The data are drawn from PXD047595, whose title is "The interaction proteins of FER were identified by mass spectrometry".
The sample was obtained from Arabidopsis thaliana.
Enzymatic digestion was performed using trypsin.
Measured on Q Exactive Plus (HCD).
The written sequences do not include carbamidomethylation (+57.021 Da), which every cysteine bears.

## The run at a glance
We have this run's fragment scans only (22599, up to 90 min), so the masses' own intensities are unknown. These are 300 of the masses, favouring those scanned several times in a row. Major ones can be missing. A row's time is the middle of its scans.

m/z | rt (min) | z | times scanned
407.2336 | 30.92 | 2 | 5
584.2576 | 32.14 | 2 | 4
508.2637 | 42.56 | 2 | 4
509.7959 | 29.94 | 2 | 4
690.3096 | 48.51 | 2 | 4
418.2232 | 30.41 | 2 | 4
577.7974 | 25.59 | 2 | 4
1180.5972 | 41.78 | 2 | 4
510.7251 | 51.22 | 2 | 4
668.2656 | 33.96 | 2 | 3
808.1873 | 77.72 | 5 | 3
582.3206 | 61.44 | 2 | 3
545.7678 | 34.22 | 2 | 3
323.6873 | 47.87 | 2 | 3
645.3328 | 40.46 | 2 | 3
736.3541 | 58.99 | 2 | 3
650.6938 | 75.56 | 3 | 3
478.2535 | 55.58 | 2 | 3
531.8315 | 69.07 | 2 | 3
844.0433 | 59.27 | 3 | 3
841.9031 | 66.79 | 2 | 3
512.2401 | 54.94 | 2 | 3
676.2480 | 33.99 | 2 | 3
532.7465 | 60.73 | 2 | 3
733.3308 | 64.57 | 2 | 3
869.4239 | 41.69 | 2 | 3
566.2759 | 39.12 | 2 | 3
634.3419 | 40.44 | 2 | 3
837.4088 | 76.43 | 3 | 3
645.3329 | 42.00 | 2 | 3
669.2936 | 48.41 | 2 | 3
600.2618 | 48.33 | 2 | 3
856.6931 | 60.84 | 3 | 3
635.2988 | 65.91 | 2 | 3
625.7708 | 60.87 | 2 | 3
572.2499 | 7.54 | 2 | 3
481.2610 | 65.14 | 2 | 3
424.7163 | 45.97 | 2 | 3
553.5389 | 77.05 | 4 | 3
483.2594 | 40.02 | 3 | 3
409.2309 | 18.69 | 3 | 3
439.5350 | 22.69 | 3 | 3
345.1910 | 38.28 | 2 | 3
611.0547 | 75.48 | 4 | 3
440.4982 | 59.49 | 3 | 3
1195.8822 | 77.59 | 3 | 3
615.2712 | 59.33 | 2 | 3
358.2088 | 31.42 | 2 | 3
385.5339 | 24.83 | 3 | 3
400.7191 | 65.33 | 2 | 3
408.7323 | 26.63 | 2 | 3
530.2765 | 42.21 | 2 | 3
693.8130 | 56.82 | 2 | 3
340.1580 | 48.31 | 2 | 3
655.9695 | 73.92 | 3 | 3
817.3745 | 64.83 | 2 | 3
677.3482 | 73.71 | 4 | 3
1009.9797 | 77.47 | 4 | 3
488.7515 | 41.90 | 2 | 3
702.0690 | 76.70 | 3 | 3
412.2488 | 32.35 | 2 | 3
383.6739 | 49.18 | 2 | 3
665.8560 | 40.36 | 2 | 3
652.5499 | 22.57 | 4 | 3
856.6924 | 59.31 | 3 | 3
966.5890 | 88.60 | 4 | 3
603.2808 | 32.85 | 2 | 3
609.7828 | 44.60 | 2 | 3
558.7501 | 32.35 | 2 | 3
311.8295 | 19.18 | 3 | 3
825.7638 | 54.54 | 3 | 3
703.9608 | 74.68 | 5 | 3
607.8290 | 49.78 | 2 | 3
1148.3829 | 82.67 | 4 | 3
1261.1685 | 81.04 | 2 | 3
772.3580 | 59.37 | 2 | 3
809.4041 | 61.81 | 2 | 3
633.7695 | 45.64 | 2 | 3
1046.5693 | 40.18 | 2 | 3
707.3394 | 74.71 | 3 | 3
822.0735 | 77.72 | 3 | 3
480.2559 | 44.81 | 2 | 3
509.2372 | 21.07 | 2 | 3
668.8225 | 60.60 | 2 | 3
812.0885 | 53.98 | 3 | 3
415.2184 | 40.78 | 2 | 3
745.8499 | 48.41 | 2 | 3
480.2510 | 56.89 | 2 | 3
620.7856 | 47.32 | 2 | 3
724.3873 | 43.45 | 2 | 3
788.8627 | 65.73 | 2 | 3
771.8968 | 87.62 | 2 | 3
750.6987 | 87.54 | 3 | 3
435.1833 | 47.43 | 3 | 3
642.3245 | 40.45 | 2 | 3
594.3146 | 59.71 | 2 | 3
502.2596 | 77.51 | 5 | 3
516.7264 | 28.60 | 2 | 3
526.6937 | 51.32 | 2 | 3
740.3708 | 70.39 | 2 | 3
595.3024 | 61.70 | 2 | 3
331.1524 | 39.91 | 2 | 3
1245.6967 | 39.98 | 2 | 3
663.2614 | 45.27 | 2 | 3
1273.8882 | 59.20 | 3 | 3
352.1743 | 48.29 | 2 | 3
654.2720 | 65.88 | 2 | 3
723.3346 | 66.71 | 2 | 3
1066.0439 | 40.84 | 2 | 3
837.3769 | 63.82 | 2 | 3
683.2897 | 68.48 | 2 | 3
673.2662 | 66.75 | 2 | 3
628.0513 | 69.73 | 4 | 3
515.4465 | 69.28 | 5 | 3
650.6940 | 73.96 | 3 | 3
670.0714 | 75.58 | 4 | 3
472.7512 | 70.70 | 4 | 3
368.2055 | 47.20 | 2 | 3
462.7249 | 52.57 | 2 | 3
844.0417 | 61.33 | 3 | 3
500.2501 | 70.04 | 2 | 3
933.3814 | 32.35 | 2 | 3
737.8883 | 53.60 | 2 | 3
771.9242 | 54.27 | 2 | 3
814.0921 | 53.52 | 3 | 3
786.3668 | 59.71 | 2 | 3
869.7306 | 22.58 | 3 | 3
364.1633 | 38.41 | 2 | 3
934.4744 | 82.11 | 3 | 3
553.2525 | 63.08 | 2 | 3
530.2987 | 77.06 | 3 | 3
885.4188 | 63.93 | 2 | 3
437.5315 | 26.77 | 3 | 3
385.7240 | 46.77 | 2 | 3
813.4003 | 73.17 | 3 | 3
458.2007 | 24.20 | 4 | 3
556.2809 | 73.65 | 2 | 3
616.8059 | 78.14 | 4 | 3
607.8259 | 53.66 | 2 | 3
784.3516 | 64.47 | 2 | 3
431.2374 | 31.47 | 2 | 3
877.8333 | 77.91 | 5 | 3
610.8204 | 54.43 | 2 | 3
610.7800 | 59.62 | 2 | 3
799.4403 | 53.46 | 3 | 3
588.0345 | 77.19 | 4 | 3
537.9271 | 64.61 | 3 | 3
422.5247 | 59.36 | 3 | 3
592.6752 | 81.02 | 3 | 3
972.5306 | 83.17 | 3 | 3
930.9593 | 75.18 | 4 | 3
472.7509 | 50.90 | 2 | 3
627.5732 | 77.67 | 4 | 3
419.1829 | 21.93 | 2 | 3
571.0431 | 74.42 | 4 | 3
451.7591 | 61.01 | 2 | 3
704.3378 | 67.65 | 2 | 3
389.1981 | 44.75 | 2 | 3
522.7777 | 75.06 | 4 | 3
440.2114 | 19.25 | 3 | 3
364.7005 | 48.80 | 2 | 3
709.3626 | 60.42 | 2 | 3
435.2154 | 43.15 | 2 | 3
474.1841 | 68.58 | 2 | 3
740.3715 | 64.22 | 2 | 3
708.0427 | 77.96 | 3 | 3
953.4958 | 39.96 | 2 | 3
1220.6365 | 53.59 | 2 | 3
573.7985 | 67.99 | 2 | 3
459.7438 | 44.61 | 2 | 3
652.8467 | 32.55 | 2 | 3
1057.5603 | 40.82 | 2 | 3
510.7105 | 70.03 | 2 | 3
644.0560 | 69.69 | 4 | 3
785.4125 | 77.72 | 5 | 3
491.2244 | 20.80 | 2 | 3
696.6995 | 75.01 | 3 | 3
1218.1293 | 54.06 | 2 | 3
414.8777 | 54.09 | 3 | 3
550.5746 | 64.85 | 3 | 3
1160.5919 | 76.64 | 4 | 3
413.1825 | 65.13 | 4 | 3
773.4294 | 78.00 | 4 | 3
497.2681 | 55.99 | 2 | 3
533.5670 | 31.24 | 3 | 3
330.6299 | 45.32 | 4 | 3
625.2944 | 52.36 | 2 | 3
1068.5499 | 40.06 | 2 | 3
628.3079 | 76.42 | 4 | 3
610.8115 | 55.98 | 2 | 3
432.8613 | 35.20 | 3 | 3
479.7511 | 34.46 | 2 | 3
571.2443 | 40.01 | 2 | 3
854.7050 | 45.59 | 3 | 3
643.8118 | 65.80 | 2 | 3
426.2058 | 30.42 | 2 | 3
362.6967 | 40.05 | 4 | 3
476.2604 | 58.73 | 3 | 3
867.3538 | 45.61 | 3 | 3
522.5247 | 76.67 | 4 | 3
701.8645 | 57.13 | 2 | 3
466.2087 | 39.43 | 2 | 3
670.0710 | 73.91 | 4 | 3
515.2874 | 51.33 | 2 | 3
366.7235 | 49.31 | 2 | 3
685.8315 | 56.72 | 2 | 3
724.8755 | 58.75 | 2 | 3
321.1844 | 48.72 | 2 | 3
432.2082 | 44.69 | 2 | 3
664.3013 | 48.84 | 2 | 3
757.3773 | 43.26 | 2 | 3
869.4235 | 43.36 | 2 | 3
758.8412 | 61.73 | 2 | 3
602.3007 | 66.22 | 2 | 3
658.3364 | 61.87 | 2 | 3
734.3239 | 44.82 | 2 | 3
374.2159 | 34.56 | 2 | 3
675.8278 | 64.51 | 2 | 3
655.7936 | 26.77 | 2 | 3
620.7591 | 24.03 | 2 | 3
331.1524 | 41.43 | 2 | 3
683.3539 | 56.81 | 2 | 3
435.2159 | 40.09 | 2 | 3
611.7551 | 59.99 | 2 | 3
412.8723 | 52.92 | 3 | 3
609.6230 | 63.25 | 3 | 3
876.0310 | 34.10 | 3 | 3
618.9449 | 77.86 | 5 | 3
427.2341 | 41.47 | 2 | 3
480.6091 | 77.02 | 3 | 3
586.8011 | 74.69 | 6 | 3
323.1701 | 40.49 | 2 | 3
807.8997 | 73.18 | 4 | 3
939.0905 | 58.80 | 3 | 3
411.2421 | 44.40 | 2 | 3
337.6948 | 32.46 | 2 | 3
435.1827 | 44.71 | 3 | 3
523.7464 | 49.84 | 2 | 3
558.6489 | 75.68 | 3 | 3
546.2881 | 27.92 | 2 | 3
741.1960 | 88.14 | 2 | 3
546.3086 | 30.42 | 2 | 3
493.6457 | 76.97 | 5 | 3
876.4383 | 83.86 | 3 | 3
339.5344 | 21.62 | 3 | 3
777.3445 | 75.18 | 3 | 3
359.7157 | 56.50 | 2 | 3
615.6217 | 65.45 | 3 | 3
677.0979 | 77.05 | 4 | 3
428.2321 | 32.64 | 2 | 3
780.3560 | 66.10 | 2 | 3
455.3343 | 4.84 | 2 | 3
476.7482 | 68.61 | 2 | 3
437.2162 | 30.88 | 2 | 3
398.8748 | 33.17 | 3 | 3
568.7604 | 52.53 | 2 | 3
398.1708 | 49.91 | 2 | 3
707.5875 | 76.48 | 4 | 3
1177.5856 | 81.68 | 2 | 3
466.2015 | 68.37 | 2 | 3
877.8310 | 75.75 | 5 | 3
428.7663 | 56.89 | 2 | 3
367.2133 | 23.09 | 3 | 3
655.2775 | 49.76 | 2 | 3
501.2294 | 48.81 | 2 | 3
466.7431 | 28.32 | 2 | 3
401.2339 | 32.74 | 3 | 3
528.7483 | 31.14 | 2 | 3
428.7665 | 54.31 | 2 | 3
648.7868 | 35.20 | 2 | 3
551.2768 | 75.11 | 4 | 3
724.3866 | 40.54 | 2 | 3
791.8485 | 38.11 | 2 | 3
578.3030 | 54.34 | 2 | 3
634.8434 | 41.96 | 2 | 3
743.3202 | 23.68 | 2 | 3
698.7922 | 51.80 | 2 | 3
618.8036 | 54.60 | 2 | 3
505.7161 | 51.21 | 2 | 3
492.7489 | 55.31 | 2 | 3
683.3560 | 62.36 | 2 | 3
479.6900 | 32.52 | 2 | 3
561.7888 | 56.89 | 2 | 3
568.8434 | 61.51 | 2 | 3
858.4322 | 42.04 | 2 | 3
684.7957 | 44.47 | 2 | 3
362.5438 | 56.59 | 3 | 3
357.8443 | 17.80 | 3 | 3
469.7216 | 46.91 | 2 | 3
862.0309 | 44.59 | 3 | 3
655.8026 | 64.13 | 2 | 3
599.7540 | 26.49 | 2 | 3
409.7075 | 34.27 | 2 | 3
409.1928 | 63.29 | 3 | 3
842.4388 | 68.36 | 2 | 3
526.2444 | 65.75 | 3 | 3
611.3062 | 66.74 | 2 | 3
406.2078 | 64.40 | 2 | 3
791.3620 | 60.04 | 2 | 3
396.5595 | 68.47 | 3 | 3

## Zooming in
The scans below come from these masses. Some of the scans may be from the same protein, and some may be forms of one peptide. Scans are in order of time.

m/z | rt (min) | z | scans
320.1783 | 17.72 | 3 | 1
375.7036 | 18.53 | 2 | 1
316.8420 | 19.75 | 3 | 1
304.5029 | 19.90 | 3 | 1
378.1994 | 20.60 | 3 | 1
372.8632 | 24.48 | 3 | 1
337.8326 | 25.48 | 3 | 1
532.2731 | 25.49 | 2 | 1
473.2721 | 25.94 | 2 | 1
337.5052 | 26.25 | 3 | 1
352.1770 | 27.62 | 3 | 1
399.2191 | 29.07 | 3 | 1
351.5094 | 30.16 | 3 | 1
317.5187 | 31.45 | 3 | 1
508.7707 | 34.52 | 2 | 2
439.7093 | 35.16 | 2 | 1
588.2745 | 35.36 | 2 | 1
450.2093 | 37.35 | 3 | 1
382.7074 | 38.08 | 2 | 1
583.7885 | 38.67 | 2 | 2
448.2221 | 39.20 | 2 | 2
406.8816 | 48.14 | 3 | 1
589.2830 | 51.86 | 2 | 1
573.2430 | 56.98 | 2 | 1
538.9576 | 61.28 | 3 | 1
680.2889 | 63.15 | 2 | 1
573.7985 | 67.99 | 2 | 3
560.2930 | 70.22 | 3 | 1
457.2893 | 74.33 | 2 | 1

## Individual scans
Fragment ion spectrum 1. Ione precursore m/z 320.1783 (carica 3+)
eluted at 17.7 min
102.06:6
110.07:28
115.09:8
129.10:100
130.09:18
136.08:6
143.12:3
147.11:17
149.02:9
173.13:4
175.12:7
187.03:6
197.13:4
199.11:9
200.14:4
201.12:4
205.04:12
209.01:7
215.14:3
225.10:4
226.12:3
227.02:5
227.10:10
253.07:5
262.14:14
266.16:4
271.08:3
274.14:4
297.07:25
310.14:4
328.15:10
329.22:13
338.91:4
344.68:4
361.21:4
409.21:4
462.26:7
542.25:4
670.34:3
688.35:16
Leading candidate: AAKPETVDK - 0.99
From: Acyl carrier protein 2, chloroplastic (ACP2, P25701) (or a close relative)
Peak assignments: 102.06 (imm E) | 115.09 (a(2)) | 129.10 (y(1)-H2O) | 130.09 (y(1)-NH3) | 147.11 (y(1)) | 262.14 (y(2)) | 310.14 (int PET-H2O) | 328.15 (int PET) | 344.68 (y(6)²⁺) | 361.21 (y(3)) | 462.26 (y(4)) | 542.25 (int PETVD) | 670.34 (y(6)-H2O) | 688.35 (y(6))

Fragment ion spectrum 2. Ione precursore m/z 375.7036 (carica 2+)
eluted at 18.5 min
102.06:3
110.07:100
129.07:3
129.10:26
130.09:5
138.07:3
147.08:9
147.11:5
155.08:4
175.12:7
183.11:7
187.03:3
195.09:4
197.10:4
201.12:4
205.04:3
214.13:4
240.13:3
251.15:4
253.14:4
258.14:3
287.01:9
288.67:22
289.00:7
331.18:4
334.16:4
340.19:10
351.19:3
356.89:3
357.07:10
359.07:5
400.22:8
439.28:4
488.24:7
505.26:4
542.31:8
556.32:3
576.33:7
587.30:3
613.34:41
Leading candidate: HGRPGVGA - 0.99
From: Small ribosomal subunit protein uS19u (RPS15A, Q08112) (or a close relative)
Peak assignments: 110.07 (imm H) | 129.07 (y(2)-H2O) | 147.08 (y(2)) | 155.08 (int PG) | 195.09 (b(2)) | 214.13 (int GR) | 253.14 (b(5)²⁺) | 331.18 (b(7)²⁺) | 334.16 (b(3)-NH3) | 351.19 (b(3)) | 400.22 (y(5)) | 488.24 (b(5)-NH3) | 505.26 (b(5)) | 556.32 (y(6)) | 587.30 (b(6)-NH3) | 613.34 (y(7))

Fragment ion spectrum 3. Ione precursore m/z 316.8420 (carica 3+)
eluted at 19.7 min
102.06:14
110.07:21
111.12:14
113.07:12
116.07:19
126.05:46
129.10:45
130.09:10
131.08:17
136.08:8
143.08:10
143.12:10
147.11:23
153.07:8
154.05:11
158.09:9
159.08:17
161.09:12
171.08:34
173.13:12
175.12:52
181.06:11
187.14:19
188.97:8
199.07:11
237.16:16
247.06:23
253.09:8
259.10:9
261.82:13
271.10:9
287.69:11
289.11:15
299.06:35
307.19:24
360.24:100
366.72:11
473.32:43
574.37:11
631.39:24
Leading candidate: ESTGTIGKR - 0.99
From: Fructose-bisphosphate aldolase 8, cytosolic (FBA8, Q9LF98) (or a close relative)
Peak assignments: 102.06 (a(1)) | 131.08 (int TG-CO) | 158.09 (y(1)-NH3) | 159.08 (int TG) | 175.12 (y(1)) | 199.07 (b(2)-H2O) | 237.16 (y(4)²⁺) | 287.69 (y(5)²⁺) | 307.19 (y(6)-H2O²⁺) | 360.24 (y(3)) | 366.72 (y(7)²⁺) | 473.32 (y(4)) | 574.37 (y(5)) | 631.39 (y(6))

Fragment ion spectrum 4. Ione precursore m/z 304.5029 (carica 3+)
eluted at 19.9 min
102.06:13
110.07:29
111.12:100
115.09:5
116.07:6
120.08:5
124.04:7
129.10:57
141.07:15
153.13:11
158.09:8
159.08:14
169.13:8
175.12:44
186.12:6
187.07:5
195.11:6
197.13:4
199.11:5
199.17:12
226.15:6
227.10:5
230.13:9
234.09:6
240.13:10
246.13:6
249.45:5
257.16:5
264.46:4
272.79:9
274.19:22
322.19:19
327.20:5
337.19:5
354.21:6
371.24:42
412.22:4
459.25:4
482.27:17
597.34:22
Leading candidate: GEKPEPVR - 0.99
From: Small ribosomal subunit protein uS19u (RPS15A, Q08112) (or a close relative)
Peak assignments: 102.06 (imm E) | 158.09 (y(1)-NH3) | 159.08 (a(2)) | 175.12 (y(1)) | 186.12 (y(3)²⁺) | 187.07 (b(2)) | 257.16 (y(2)-NH3) | 274.19 (y(2)) | 354.21 (y(3)-NH3) | 371.24 (y(3)) | 412.22 (b(4)) | 482.27 (y(4)-H2O) | 597.34 (y(5))

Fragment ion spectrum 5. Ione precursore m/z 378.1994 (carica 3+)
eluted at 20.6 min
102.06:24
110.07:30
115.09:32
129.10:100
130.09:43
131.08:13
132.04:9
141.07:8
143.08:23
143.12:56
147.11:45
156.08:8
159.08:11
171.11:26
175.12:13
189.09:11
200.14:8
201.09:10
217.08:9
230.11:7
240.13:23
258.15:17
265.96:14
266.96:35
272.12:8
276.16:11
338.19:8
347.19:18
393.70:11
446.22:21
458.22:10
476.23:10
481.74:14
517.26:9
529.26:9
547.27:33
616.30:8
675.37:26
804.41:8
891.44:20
Leading candidate: VAASEKAEAEK - 0.99
From: Hypersensitive-induced response protein 3 (HIR3, Q9SRH6)
Peak assignments: 102.06 (imm E) | 115.09 (int AA-CO) | 129.10 (y(1)-H2O) | 130.09 (y(1)-NH3) | 131.08 (int AS-CO) | 141.07 (int AS-H2O) | 143.08 (int AA) | 143.12 (a(2)) | 147.11 (y(1)) | 159.08 (int AS) | 171.11 (b(2)) | 189.09 (int SE-CO) | 200.14 (int KA) | 201.09 (int AE) | 217.08 (int SE) | 230.11 (int AAS) | 258.15 (y(2)-H2O) | 272.12 (int AEA) | 276.16 (y(2)) | 338.19 (y(6)²⁺) | 347.19 (y(3)) | 393.70 (b(8)²⁺) | 446.22 (y(8)²⁺) | 458.22 (b(5)) | 476.23 (y(4)) | 481.74 (y(9)²⁺) | 517.26 (y(10)²⁺) | 529.26 (y(5)-H2O) | 547.27 (y(5)) | 675.37 (y(6)) | 804.41 (y(7)) | 891.44 (y(8))

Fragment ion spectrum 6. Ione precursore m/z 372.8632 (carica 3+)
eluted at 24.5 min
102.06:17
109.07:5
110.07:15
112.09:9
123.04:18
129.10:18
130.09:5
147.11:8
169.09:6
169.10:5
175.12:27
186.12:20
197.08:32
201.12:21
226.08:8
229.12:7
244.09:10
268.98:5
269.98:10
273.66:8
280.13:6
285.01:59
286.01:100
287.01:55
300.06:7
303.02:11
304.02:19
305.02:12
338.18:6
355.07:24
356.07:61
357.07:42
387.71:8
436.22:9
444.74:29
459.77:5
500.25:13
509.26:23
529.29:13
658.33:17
Leading candidate: VENVETNRR - 0.99
From: Fructose-bisphosphate aldolase 8, cytosolic (FBA8, Q9LF98)
Peak assignments: 102.06 (imm E) | 112.09 (imm R-NH3) | 175.12 (y(1)) | 201.12 (a(2)) | 229.12 (b(2)) | 273.66 (y(4)²⁺) | 338.18 (y(5)²⁺) | 387.71 (y(6)²⁺) | 436.22 (y(7)-NH3²⁺) | 444.74 (y(7)²⁺) | 500.25 (y(8)-H2O²⁺) | 509.26 (y(8)²⁺) | 529.29 (y(4)-NH3) | 658.33 (y(5)-NH3)

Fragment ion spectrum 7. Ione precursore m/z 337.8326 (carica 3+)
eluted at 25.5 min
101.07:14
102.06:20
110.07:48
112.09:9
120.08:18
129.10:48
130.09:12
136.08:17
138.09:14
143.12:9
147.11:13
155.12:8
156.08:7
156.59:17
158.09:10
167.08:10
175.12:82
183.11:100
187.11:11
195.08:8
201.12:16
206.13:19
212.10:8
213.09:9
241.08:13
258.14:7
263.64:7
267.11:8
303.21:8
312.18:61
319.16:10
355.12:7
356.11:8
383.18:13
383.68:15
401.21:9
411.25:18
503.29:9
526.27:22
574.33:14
Leading candidate: EVQEDVHR - 0.95
From: Outer envelope protein 80, chloroplastic (OEP80, Q9C5J8)
Peak assignments: 101.07 (imm Q) | 102.06 (a(1)) | 110.07 (imm H) | 112.09 (imm R-NH3) | 156.59 (y(2)²⁺) | 158.09 (y(1)-NH3) | 175.12 (y(1)) | 201.12 (a(2)) | 206.13 (y(3)²⁺) | 263.64 (y(4)²⁺) | 312.18 (y(2)) | 319.16 (y(5)-H2O²⁺) | 383.18 (y(6)-H2O²⁺) | 383.68 (y(6)-NH3²⁺) | 411.25 (y(3)) | 526.27 (y(4))

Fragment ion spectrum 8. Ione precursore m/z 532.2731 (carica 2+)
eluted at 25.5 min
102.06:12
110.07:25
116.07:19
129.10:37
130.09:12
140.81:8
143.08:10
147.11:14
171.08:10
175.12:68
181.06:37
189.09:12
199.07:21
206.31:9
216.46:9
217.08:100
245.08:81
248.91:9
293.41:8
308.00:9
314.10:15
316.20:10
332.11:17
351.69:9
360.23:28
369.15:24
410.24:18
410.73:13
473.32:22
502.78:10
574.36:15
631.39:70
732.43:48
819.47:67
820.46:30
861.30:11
Relative to scan 3, the neutral mass is about 115.03 Da heavier. The peaks in common include scan 3's y(1), y(3), y(4), y(5) and y(6).
Leading candidate: DESTGTIGKR - 0.99
From: Fructose-bisphosphate aldolase 8, cytosolic (FBA8, Q9LF98) (or a close relative)
Peak assignments: 102.06 (imm E) | 171.08 (int ST-H2O) | 175.12 (y(1)) | 189.09 (int ST) | 217.08 (a(2)) | 245.08 (b(2)) | 314.10 (b(3)-H2O) | 316.20 (y(6)²⁺) | 332.11 (b(3)) | 360.23 (y(3)) | 410.24 (y(8)²⁺) | 473.32 (y(4)) | 574.36 (y(5)) | 631.39 (y(6)) | 732.43 (y(7)) | 819.47 (y(8))

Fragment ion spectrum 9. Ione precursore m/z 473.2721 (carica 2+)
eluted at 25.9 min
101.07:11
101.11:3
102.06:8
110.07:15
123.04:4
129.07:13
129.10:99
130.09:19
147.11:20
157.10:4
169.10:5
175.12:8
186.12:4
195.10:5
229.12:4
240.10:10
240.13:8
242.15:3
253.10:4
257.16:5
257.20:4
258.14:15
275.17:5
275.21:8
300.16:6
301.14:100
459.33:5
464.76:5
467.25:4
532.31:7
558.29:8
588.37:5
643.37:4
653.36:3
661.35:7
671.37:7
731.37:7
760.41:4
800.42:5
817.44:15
Leading candidate: KGVEGSLQK - 0.99
From: Ferredoxin-dependent glutamate synthase 1, chloroplastic/mitochondrial (GLU1, Q9ZNZ7)
Peak assignments: 101.07 (imm Q) | 101.11 (a(1)) | 102.06 (imm E) | 129.10 (y(1)-H2O) | 130.09 (y(1)-NH3) | 147.11 (y(1)) | 169.10 (b(2)-NH3) | 186.12 (b(2)) | 257.16 (y(2)-H2O) | 257.20 (a(3)) | 258.14 (y(2)-NH3) | 275.17 (y(2)) | 464.76 (parent-NH3²⁺) | 532.31 (y(5)) | 558.29 (b(6)) | 653.36 (b(7)-H2O) | 661.35 (y(6)) | 671.37 (b(7)) | 760.41 (y(7)) | 800.42 (y(8)-NH3) | 817.44 (y(8))

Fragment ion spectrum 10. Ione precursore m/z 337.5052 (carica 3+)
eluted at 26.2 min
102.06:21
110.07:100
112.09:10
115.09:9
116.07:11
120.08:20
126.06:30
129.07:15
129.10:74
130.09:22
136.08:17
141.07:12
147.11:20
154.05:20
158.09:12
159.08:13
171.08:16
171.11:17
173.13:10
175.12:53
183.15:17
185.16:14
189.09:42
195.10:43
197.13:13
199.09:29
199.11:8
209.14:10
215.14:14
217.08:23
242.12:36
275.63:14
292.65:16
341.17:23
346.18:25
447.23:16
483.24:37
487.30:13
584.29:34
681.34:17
Leading candidate: SEIPTHNGR - 0.99
From: Peptidyl-prolyl cis-trans isomerase CYP21-3, mitochondrial (CYP21-3, Q94A16)
Peak assignments: 102.06 (imm E) | 110.07 (imm H) | 112.09 (imm R-NH3) | 158.09 (y(1)-NH3) | 171.11 (int PT-CO) | 175.12 (y(1)) | 189.09 (a(2)) | 199.11 (int PT) | 217.08 (b(2)) | 242.12 (y(4)²⁺) | 292.65 (y(5)²⁺) | 341.17 (y(6)²⁺) | 346.18 (y(3)) | 483.24 (y(4)) | 584.29 (y(5)) | 681.34 (y(6))

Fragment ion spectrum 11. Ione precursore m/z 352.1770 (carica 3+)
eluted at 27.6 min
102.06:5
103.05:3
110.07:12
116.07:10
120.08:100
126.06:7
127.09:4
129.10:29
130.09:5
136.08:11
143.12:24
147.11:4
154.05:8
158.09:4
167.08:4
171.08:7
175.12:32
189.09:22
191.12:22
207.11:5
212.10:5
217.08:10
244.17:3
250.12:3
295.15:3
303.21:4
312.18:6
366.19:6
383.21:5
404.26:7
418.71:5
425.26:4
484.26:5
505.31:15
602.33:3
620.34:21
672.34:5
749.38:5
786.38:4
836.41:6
Leading candidate: AFSEDTTKR - 0.99
From: Ferredoxin-dependent glutamate synthase 1, chloroplastic/mitochondrial (GLU1, Q9ZNZ7)
Peak assignments: 102.06 (imm E) | 120.08 (imm F) | 158.09 (y(1)-NH3) | 175.12 (y(1)) | 189.09 (int SE-CO) | 191.12 (a(2)) | 217.08 (int SE) | 303.21 (y(2)) | 366.19 (y(6)-H2O²⁺) | 404.26 (y(3)) | 418.71 (y(7)²⁺) | 505.31 (y(4)) | 602.33 (y(5)-H2O) | 620.34 (y(5)) | 749.38 (y(6)) | 836.41 (y(7))

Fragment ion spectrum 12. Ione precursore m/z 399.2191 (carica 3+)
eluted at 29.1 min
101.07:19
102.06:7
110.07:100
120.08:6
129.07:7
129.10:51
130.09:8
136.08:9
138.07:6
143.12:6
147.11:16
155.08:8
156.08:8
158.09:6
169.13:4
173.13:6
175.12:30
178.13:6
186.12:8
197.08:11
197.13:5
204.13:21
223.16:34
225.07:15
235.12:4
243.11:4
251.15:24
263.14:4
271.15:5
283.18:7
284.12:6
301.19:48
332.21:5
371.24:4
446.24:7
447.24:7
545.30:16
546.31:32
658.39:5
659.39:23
Leading candidate: GAKPGEGGQLPGK - 0.85
From: Ferredoxin-dependent glutamate synthase 1, chloroplastic/mitochondrial (GLU1, Q9ZNZ7) (or a close relative)
Peak assignments: 101.07 (a(2)) | 102.06 (imm E) | 120.08 (b(3)-H2O²⁺) | 129.07 (b(2)) | 129.10 (y(1)-H2O) | 130.09 (y(1)-NH3) | 147.11 (y(1)) | 186.12 (y(2)-H2O) | 204.13 (y(2)) | 243.11 (int GGQ) | 283.18 (y(3)-H2O) | 284.12 (int PGE) | 301.19 (y(3))

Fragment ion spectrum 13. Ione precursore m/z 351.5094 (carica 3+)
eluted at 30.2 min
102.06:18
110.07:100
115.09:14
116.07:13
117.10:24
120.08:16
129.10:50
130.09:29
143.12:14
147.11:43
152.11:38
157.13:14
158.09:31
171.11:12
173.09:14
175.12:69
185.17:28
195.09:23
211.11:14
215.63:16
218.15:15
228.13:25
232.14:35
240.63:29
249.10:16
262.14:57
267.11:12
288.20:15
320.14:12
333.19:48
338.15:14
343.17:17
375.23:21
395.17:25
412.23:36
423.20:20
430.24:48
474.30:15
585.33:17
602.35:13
Leading candidate: AEHGIDPTGR - 0.99
From: Tubulin beta-3 chain (TUBB3, Q9ASR0)
Peak assignments: 102.06 (imm E) | 110.07 (imm H) | 143.12 (int GI-CO) | 158.09 (y(1)-NH3) | 171.11 (int GI) | 173.09 (a(2)) | 175.12 (y(1)) | 195.09 (int HG) | 215.63 (y(4)²⁺) | 232.14 (y(2)) | 249.10 (int EH-H2O) | 267.11 (int EH) | 320.14 (b(3)-H2O) | 333.19 (y(3)) | 338.15 (b(3)) | 395.17 (b(4)) | 412.23 (y(4)-H2O) | 423.20 (int HGID) | 430.24 (y(4))

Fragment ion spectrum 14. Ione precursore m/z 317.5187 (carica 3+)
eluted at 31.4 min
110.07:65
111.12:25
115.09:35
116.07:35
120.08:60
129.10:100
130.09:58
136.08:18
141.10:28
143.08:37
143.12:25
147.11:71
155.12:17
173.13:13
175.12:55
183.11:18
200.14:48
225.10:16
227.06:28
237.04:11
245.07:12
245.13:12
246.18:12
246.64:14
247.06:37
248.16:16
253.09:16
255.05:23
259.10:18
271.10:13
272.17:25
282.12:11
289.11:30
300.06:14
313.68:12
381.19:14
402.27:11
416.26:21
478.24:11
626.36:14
Leading candidate: NIPSHGVVK - 0.99
From: Ferredoxin-dependent glutamate synthase 1, chloroplastic/mitochondrial (GLU1, Q9ZNZ7)
Peak assignments: 110.07 (imm H) | 129.10 (y(1)-H2O) | 130.09 (y(1)-NH3) | 147.11 (y(1)) | 173.13 (y(3)²⁺) | 200.14 (a(2)) | 246.18 (y(2)) | 282.12 (int SHG) | 313.68 (y(6)²⁺) | 381.19 (int SHGV) | 402.27 (y(4)) | 478.24 (int PSHGV) | 626.36 (y(6))

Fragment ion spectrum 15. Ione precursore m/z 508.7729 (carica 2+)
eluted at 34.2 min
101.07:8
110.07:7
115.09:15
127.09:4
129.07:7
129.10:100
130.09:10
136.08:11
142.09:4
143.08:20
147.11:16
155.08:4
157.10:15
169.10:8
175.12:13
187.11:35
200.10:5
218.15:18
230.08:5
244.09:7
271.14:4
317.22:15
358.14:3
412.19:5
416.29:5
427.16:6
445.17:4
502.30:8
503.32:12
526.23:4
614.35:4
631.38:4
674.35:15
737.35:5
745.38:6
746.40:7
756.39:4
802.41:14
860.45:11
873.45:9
Leading candidate: GVNDQSVVAK - 0.99
From: Pyrophosphate-energized vacuolar membrane proton pump 1 (AVP1, P31414)
Peak assignments: 101.07 (imm Q) | 129.10 (a(2)) | 130.09 (y(1)-NH3) | 147.11 (y(1)) | 157.10 (b(2)) | 169.10 (int SV-H2O) | 187.11 (int SV) | 218.15 (y(2)) | 230.08 (int ND) | 244.09 (int DQ) | 271.14 (b(3)) | 317.22 (y(3)) | 358.14 (int NDQ) | 416.29 (y(4)) | 445.17 (int NDQS) | 503.32 (y(5)) | 614.35 (y(6)-NH3) | 631.38 (y(6)) | 746.40 (y(7)) | 860.45 (y(8))

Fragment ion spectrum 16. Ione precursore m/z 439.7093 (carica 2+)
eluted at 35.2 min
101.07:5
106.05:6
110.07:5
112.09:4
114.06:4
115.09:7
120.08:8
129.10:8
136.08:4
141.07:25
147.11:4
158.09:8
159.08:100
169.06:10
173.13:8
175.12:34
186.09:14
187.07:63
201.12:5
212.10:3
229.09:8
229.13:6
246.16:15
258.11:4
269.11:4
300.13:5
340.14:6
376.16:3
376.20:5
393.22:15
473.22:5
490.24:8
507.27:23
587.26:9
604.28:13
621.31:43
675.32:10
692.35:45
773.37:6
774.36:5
Leading candidate: DAANNFAR - 0.99
From: Tubulin alpha-2 chain (TUBA2, B9DGT7) (or a close relative)
Peak assignments: 112.09 (imm R-NH3) | 120.08 (imm F) | 158.09 (y(1)-NH3) | 159.08 (a(2)) | 169.06 (b(2)-H2O) | 175.12 (y(1)) | 186.09 (int AN) | 187.07 (b(2)) | 229.09 (int NN) | 229.13 (y(2)-NH3) | 246.16 (y(2)) | 258.11 (b(3)) | 300.13 (int ANN) | 393.22 (y(3)) | 490.24 (y(4)-NH3) | 507.27 (y(4)) | 604.28 (y(5)-NH3) | 621.31 (y(5)) | 675.32 (y(6)-NH3) | 692.35 (y(6))

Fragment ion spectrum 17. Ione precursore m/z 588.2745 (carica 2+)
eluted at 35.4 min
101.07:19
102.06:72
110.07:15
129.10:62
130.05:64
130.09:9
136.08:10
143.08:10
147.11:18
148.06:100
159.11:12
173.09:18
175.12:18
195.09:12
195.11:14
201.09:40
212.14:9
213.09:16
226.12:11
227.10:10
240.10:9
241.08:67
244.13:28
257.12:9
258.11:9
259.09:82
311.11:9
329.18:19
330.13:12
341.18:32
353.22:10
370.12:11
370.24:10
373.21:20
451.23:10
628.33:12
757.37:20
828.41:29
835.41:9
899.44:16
Leading candidate: KLQEEEAAEE - 0.99
From: Large ribosomal subunit protein uL29c (RPL29, Q9FJP3)
Peak assignments: 101.07 (imm Q) | 102.06 (imm E) | 130.05 (y(1)-H2O) | 148.06 (y(1)) | 259.09 (y(2)-H2O) | 330.13 (y(3)-H2O) | 353.22 (b(3)-NH3) | 370.24 (b(3)) | 628.33 (b(5)) | 757.37 (b(6)) | 828.41 (b(7)) | 899.44 (b(8))

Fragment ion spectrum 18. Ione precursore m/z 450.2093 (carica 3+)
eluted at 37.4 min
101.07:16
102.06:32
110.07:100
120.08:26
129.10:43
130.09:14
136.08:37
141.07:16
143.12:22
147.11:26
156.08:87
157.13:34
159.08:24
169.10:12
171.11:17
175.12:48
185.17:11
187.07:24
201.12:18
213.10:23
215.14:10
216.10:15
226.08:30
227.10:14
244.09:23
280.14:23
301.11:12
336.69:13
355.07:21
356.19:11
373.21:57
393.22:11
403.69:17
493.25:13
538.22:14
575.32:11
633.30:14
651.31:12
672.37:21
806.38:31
Leading candidate: IGENEPSEHSIH - 0.85
From: Fructose-bisphosphate aldolase 8, cytosolic (FBA8, Q9LF98)
Peak assignments: 102.06 (imm E) | 110.07 (imm H) | 143.12 (a(2)) | 156.08 (y(1)) | 171.11 (b(2)) | 301.11 (int GEN) | 356.19 (y(3)) | 403.69 (y(7)²⁺) | 493.25 (y(4)) | 538.22 (int PSEHS) | 651.31 (int PSEHSI) | 806.38 (y(7))

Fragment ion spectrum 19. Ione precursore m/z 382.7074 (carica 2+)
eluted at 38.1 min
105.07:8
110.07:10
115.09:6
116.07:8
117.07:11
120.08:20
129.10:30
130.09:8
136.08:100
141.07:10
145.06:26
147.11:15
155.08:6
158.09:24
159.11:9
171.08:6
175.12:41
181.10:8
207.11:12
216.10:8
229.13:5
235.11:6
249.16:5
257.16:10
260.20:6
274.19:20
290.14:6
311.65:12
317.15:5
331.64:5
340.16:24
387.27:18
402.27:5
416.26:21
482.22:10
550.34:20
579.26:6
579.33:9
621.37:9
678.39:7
Leading candidate: NAYGLAR - 0.95
From: Fructose-bisphosphate aldolase 8, cytosolic (FBA8, Q9LF98) (or a close relative)
Peak assignments: 136.08 (imm Y) | 158.09 (a(2)) | 175.12 (y(1)) | 229.13 (y(2)-NH3) | 416.26 (y(4)) | 579.33 (y(5))

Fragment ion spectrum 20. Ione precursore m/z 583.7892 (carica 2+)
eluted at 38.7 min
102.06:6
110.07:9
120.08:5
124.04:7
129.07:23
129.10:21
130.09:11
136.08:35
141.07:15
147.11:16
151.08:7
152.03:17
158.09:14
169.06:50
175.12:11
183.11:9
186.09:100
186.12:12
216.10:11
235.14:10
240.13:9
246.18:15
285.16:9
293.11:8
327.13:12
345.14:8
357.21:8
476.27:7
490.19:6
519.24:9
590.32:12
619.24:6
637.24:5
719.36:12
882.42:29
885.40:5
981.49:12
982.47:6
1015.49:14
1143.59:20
Leading candidate: GQVYENTEVK - 0.99
From: Ferredoxin-dependent glutamate synthase 1, chloroplastic/mitochondrial (GLU1, Q9ZNZ7) (or a close relative)
Peak assignments: 102.06 (imm E) | 129.10 (y(1)-H2O) | 130.09 (y(1)-NH3) | 136.08 (imm Y) | 147.11 (y(1)) | 158.09 (a(2)) | 169.06 (b(2)-NH3) | 186.09 (b(2)) | 216.10 (int NT) | 246.18 (y(2)) | 285.16 (b(3)) | 293.11 (int YE) | 327.13 (int ENT-H2O) | 345.14 (int ENT) | 357.21 (y(3)-H2O) | 476.27 (y(4)) | 590.32 (y(5)) | 719.36 (y(6)) | 882.42 (y(7)) | 981.49 (y(8))

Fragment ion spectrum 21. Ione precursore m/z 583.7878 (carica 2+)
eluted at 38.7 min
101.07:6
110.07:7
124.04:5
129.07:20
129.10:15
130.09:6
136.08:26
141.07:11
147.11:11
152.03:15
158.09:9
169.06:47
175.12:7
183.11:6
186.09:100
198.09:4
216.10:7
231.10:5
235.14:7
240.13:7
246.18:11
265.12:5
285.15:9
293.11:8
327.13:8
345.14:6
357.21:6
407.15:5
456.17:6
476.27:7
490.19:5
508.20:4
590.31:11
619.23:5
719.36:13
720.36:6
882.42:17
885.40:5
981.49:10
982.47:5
Same precursor as scan 20 and at about the same time. The peaks in common include scan 20's b(3), y(1), y(2), y(4), y(5), y(6), y(7) and y(8).
Leading candidate: GQVYENTEVK - 0.99
From: Ferredoxin-dependent glutamate synthase 1, chloroplastic/mitochondrial (GLU1, Q9ZNZ7) (or a close relative)
Peak assignments: 101.07 (imm Q) | 129.10 (y(1)-H2O) | 130.09 (y(1)-NH3) | 136.08 (imm Y) | 147.11 (y(1)) | 158.09 (a(2)) | 169.06 (b(2)-NH3) | 186.09 (b(2)) | 198.09 (int NT-H2O) | 216.10 (int NT) | 231.10 (int TE) | 246.18 (y(2)) | 265.12 (int YE-CO) | 285.15 (b(3)) | 293.11 (int YE) | 327.13 (int ENT-H2O) | 345.14 (int ENT) | 357.21 (y(3)-H2O) | 407.15 (int YEN) | 476.27 (y(4)) | 508.20 (int YENT) | 590.31 (y(5)) | 719.36 (y(6)) | 882.42 (y(7)) | 981.49 (y(8))

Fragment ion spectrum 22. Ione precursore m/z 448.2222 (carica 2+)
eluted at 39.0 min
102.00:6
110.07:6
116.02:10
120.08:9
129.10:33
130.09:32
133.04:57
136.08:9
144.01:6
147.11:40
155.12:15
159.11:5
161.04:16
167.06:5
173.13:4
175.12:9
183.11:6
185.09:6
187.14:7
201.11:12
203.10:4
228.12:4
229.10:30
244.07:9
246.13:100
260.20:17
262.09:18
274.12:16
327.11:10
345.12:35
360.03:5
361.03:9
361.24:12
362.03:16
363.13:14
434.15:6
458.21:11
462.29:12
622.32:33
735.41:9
Leading candidate: CLCTTLK - 0.98
From: Bifunctional inhibitor/plant lipid transfer protein/seed storage helical domain-containing protein (AN1_LOCUS7698, A0A654ESF6)
Peak assignments: 129.10 (y(1)-H2O) | 130.09 (y(1)-NH3) | 133.04 (a(1)) | 147.11 (y(1)) | 185.09 (int TT-H2O) | 203.10 (int TT) | 244.07 (int CT-H2O) | 246.13 (a(2)) | 260.20 (y(2)) | 262.09 (int CT) | 274.12 (b(2)) | 345.12 (int CTT-H2O) | 361.24 (y(3)) | 363.13 (int CTT) | 434.15 (b(3)) | 462.29 (y(4)) | 622.32 (y(5)) | 735.41 (y(6))

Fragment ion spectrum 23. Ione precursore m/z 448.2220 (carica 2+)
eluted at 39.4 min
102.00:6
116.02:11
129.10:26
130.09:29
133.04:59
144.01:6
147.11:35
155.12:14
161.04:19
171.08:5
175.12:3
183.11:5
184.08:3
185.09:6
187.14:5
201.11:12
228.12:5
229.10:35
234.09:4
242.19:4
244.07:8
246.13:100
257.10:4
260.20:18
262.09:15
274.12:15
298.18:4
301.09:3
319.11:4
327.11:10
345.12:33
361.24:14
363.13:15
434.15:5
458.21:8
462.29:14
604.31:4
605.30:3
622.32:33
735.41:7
The same precursor as scan 22 and at about the same time. Recurring here: that scan's b(2), b(3), y(1), y(2), y(3), y(4), y(5) and y(6).
Leading candidate: CLCTTLK - 0.98
From: Bifunctional inhibitor/plant lipid transfer protein/seed storage helical domain-containing protein (AN1_LOCUS7698, A0A654ESF6)
Peak assignments: 129.10 (y(1)-H2O) | 130.09 (y(1)-NH3) | 133.04 (a(1)) | 147.11 (y(1)) | 234.09 (int CT-CO) | 242.19 (y(2)-H2O) | 244.07 (int CT-H2O) | 246.13 (a(2)) | 260.20 (y(2)) | 262.09 (int CT) | 274.12 (b(2)) | 345.12 (int CTT-H2O) | 361.24 (y(3)) | 363.13 (int CTT) | 434.15 (b(3)) | 462.29 (y(4)) | 604.31 (y(5)-H2O) | 605.30 (y(5)-NH3) | 622.32 (y(5)) | 735.41 (y(6))

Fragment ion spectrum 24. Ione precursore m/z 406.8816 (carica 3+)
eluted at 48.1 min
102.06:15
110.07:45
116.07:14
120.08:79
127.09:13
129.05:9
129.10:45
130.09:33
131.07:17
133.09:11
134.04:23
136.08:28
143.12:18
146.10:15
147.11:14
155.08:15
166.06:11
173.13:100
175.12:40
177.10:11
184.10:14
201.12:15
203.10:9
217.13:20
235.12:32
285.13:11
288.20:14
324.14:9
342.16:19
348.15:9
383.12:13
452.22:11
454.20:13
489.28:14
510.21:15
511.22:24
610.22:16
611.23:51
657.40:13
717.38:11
Leading candidate: TTEGIDLAKDR - 0.90
From: Heat shock 70 kDa protein 10, mitochondrial (HSP70-10, Q9LDZ0)
Peak assignments: 102.06 (imm E) | 175.12 (y(1)) | 203.10 (b(2)) | 489.28 (y(4)) | 717.38 (y(6))

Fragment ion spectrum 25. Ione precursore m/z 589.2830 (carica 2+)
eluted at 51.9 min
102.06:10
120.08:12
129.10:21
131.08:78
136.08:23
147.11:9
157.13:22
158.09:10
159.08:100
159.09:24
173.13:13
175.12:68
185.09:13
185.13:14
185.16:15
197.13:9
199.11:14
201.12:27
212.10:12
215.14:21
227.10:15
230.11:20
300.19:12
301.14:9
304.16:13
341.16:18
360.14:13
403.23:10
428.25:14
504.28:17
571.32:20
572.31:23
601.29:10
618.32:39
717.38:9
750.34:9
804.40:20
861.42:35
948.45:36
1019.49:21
Leading candidate: SAASGWNTVER - 0.99
From: Magnesium-chelatase subunit ChlI-1, chloroplastic (CHLI1, P16127) (or a close relative)
Peak assignments: 102.06 (imm E) | 131.08 (a(2)) | 158.09 (y(1)-NH3) | 159.08 (b(2)) | 159.09 (imm W) | 173.13 (int TV-CO) | 175.12 (y(1)) | 201.12 (int TV) | 212.10 (b(3)-H2O) | 230.11 (b(3)) | 304.16 (y(2)) | 403.23 (y(3)) | 504.28 (y(4)) | 601.29 (y(5)-NH3) | 618.32 (y(5)) | 804.40 (y(6)) | 861.42 (y(7)) | 948.45 (y(8)) | 1019.49 (y(9))

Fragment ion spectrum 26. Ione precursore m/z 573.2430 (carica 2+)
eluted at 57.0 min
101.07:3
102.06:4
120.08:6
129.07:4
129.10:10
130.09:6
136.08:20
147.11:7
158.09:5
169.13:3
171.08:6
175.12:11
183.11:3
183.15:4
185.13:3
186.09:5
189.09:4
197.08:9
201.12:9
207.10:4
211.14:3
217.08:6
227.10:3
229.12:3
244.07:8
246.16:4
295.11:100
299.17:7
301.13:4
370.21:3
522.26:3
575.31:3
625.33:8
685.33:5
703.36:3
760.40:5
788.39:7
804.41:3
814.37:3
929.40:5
Leading candidate: TDDEYEFAR - 0.99
From: Thioredoxin-like protein CITRX, chloroplastic (CITRX, Q9M7X9)
Peak assignments: 102.06 (imm E) | 120.08 (imm F) | 136.08 (imm Y) | 158.09 (y(1)-NH3) | 175.12 (y(1)) | 189.09 (a(2)) | 217.08 (b(2)) | 246.16 (y(2)) | 522.26 (y(4)) | 685.33 (y(5)) | 814.37 (y(6)) | 929.40 (y(7))

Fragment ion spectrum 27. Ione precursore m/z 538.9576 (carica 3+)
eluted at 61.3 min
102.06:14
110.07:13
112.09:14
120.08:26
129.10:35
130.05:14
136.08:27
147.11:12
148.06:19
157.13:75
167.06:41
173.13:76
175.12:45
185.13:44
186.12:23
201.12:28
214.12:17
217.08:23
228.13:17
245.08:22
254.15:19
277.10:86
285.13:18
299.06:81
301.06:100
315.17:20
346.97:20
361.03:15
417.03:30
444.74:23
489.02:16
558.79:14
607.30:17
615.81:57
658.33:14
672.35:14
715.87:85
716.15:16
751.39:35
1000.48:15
Leading candidate: LASINVENVETNRR - 0.99
From: Fructose-bisphosphate aldolase 8, cytosolic (FBA8, Q9LF98)
Peak assignments: 102.06 (imm E) | 112.09 (imm R-NH3) | 157.13 (a(2)) | 175.12 (y(1)) | 185.13 (b(2)) | 254.15 (b(3)-H2O) | 315.17 (int SIN) | 444.74 (y(7)²⁺) | 558.79 (y(9)²⁺) | 607.30 (y(10)-NH3²⁺) | 615.81 (y(10)²⁺) | 658.33 (y(5)-NH3) | 672.35 (y(11)²⁺) | 715.87 (y(12)²⁺) | 751.39 (y(13)²⁺) | 1000.48 (y(8)-NH3)

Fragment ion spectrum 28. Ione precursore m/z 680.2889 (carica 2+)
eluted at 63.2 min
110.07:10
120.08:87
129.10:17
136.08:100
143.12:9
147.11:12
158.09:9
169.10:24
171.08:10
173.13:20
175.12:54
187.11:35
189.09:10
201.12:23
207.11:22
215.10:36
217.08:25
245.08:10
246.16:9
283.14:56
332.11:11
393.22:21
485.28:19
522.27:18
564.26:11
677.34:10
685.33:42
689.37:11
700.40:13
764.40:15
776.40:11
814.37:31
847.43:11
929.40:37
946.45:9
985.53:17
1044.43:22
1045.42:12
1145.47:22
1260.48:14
Compared with scan 26, the neutral mass is about 214.09 Da heavier. Shared peaks include that scan's y(1), y(2), y(4), y(5), y(6) and y(7).
Leading candidate: VDTDDEYEFAR - 0.99
From: Thioredoxin-like protein CITRX, chloroplastic (CITRX, Q9M7X9)
Peak assignments: 120.08 (imm F) | 136.08 (imm Y) | 158.09 (y(1)-NH3) | 175.12 (y(1)) | 187.11 (a(2)) | 189.09 (int DT-CO) | 215.10 (b(2)) | 217.08 (int DT) | 245.08 (int DE) | 246.16 (y(2)) | 332.11 (int DTD) | 393.22 (y(3)) | 522.27 (y(4)) | 685.33 (y(5)) | 814.37 (y(6)) | 929.40 (y(7)) | 1044.43 (y(8)) | 1145.47 (y(9))

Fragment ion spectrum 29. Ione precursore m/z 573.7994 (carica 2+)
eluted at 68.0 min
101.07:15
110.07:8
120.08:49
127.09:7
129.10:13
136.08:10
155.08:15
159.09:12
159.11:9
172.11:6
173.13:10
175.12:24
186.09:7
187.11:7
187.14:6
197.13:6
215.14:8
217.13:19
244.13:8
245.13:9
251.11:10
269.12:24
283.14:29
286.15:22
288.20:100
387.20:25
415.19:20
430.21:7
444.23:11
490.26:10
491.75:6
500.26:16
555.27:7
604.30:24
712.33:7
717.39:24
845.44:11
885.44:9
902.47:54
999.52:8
Leading candidate: FPGQLNSDLR - 0.99
From: Tubulin beta-3 chain (TUBB3, Q9ASR0) (or a close relative)
Peak assignments: 101.07 (imm Q) | 120.08 (imm F) | 127.09 (int PG-CO) | 155.08 (int PG) | 175.12 (y(1)) | 186.09 (int GQ) | 217.13 (a(2)) | 245.13 (b(2)) | 283.14 (int PGQ) | 288.20 (y(2)) | 430.21 (b(4)) | 490.26 (y(4)) | 491.75 (y(9)-NH3²⁺) | 500.26 (y(9)²⁺) | 604.30 (y(5)) | 717.39 (y(6)) | 845.44 (y(7)) | 885.44 (y(8)-NH3) | 902.47 (y(8)) | 999.52 (y(9))

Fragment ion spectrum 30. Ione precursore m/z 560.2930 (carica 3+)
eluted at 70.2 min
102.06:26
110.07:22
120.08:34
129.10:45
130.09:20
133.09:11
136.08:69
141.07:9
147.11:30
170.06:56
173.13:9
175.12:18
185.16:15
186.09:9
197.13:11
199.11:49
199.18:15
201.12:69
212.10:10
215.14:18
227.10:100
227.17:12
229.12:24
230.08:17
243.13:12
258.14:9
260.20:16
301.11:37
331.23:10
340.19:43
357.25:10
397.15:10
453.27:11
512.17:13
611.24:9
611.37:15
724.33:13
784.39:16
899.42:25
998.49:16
Leading candidate: VEPEILVDGSHDIQK - 0.90
From: Fructose-bisphosphate aldolase 8, cytosolic (FBA8, Q9LF98) (or a close relative)
Peak assignments: 102.06 (imm E) | 110.07 (imm H) | 129.10 (y(1)-H2O) | 130.09 (y(1)-NH3) | 147.11 (y(1)) | 201.12 (a(2)) | 229.12 (b(2)) | 258.14 (y(2)-NH3) | 340.19 (int PEI) | 397.15 (int DGSH) | 453.27 (int PEIL) | 784.39 (y(7)) | 899.42 (y(8)) | 998.49 (y(9))

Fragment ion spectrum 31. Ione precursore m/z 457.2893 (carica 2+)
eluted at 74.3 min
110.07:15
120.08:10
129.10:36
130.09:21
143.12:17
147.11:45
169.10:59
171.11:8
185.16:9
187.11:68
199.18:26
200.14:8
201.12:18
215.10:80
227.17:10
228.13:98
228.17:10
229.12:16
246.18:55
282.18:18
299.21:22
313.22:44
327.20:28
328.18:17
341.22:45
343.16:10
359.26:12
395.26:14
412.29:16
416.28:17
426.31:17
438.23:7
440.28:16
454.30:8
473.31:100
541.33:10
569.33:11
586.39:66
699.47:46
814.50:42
Leading candidate: VDLLGGLVK - 0.99
From: Bifunctional inhibitor/plant lipid transfer protein/seed storage helical domain-containing protein (AN1_LOCUS7698, A0A654ESF6)
Peak assignments: 129.10 (y(1)-H2O) | 130.09 (y(1)-NH3) | 143.12 (int LG-CO) | 147.11 (y(1)) | 171.11 (int LG) | 187.11 (a(2)) | 199.18 (int LL-CO) | 201.12 (int DL-CO) | 215.10 (b(2)) | 227.17 (int LL) | 228.13 (int LGG) | 229.12 (int DL) | 246.18 (y(2)) | 327.20 (int GGLV) | 328.18 (b(3)) | 341.22 (int LLGG) | 359.26 (y(3)) | 416.28 (y(4)) | 473.31 (y(5)) | 586.39 (y(6)) | 699.47 (y(7)) | 814.50 (y(8))

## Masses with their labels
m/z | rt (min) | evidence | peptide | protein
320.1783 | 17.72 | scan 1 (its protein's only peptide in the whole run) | AAKPETVDK | ACP2 (or a close relative) (rests on one peptide)
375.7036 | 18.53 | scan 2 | HGRPGVGA | RPS15A (or a close relative)
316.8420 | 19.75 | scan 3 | ESTGTIGKR | FBA8 (or a close relative)
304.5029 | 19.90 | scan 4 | GEKPEPVR | RPS15A (or a close relative)
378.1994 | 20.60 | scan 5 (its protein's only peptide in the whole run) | VAASEKAEAEK | HIR3 (rests on one peptide)
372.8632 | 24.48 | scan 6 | VENVETNRR | FBA8
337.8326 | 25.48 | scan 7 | EVQEDVHR | OEP80
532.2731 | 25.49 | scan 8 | DESTGTIGKR | FBA8 (or a close relative)
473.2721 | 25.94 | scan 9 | KGVEGSLQK | GLU1
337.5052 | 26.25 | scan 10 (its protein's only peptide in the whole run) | SEIPTHNGR | CYP21-3 (rests on one peptide)
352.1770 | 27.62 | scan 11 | AFSEDTTKR | GLU1
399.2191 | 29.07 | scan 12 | GAKPGEGGQLPGK | GLU1 (or a close relative)
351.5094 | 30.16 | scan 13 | AEHGIDPTGR | TUBB3
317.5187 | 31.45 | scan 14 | NIPSHGVVK | GLU1
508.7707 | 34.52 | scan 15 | GVNDQSVVAK | AVP1
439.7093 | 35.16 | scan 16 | DAANNFAR | TUBA2 (or a close relative)
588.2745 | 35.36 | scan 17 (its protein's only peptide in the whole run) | KLQEEEAAEE | RPL29 (rests on one peptide)
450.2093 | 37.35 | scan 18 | IGENEPSEHSIH | FBA8
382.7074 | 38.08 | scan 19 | NAYGLAR | FBA8 (or a close relative)
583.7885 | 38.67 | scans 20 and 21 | GQVYENTEVK | GLU1 (or a close relative)
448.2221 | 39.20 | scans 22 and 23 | CLCTTLK | Bifunctional inhibitor/plant lipid transfer protein/seed storage helical domain-containing protein (A0A654ESF6)
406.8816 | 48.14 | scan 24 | TTEGIDLAKDR | HSP70-10
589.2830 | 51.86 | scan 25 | SAASGWNTVER | CHLI1 (or a close relative)
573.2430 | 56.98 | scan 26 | TDDEYEFAR | CITRX
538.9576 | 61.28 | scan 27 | LASINVENVETNRR | FBA8
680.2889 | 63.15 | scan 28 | VDTDDEYEFAR | CITRX
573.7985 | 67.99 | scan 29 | FPGQLNSDLR | TUBB3 (or a close relative)
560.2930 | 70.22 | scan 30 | VEPEILVDGSHDIQK | FBA8 (or a close relative)
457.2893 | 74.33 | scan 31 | VDLLGGLVK | Bifunctional inhibitor/plant lipid transfer protein/seed storage helical domain-containing protein (A0A654ESF6)

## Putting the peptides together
- Scans 2 and 4: 2 peptides of Small ribosomal subunit protein uS19u (RPS15A, Q08112). These scans cover residues 77-84 and 135-142 of its 152 residues. Each could also come from a close relative.
- Scans 3, 6, 8, 18, 19, 27 and 30: 7 peptides of Fructose-bisphosphate aldolase 8, cytosolic (FBA8, Q9LF98). These scans cover residues 30-53, 149-160, 162-168 and 182-196 of its 358 residues. 4 of the peptides could also come from a close relative.
- Scans 9, 11, 12, 14, 20 and 21: 5 peptides of Ferredoxin-dependent glutamate synthase 1, chloroplastic/mitochondrial (GLU1, Q9ZNZ7). These scans cover residues 116-124, 507-516, 682-690, 882-890 and 1070-1082 of its 1622 residues. 2 of the peptides could also come from a close relative.
- Scans 13 and 29: 2 peptides of Tubulin beta-3 chain (TUBB3, Q9ASR0). These scans cover residues 26-35 and 242-251 of its 450 residues. 1 of the peptides could also come from a close relative.
- Scans 22, 23 and 31: 2 peptides of Bifunctional inhibitor/plant lipid transfer protein/seed storage helical domain-containing protein (AN1_LOCUS7698, A0A654ESF6). These scans cover residues 219-227 and 253-259 of its 291 residues.
- Scans 26 and 28: 2 peptides of Thioredoxin-like protein CITRX, chloroplastic (CITRX, Q9M7X9). These scans cover residues 132-142 of its 183 residues.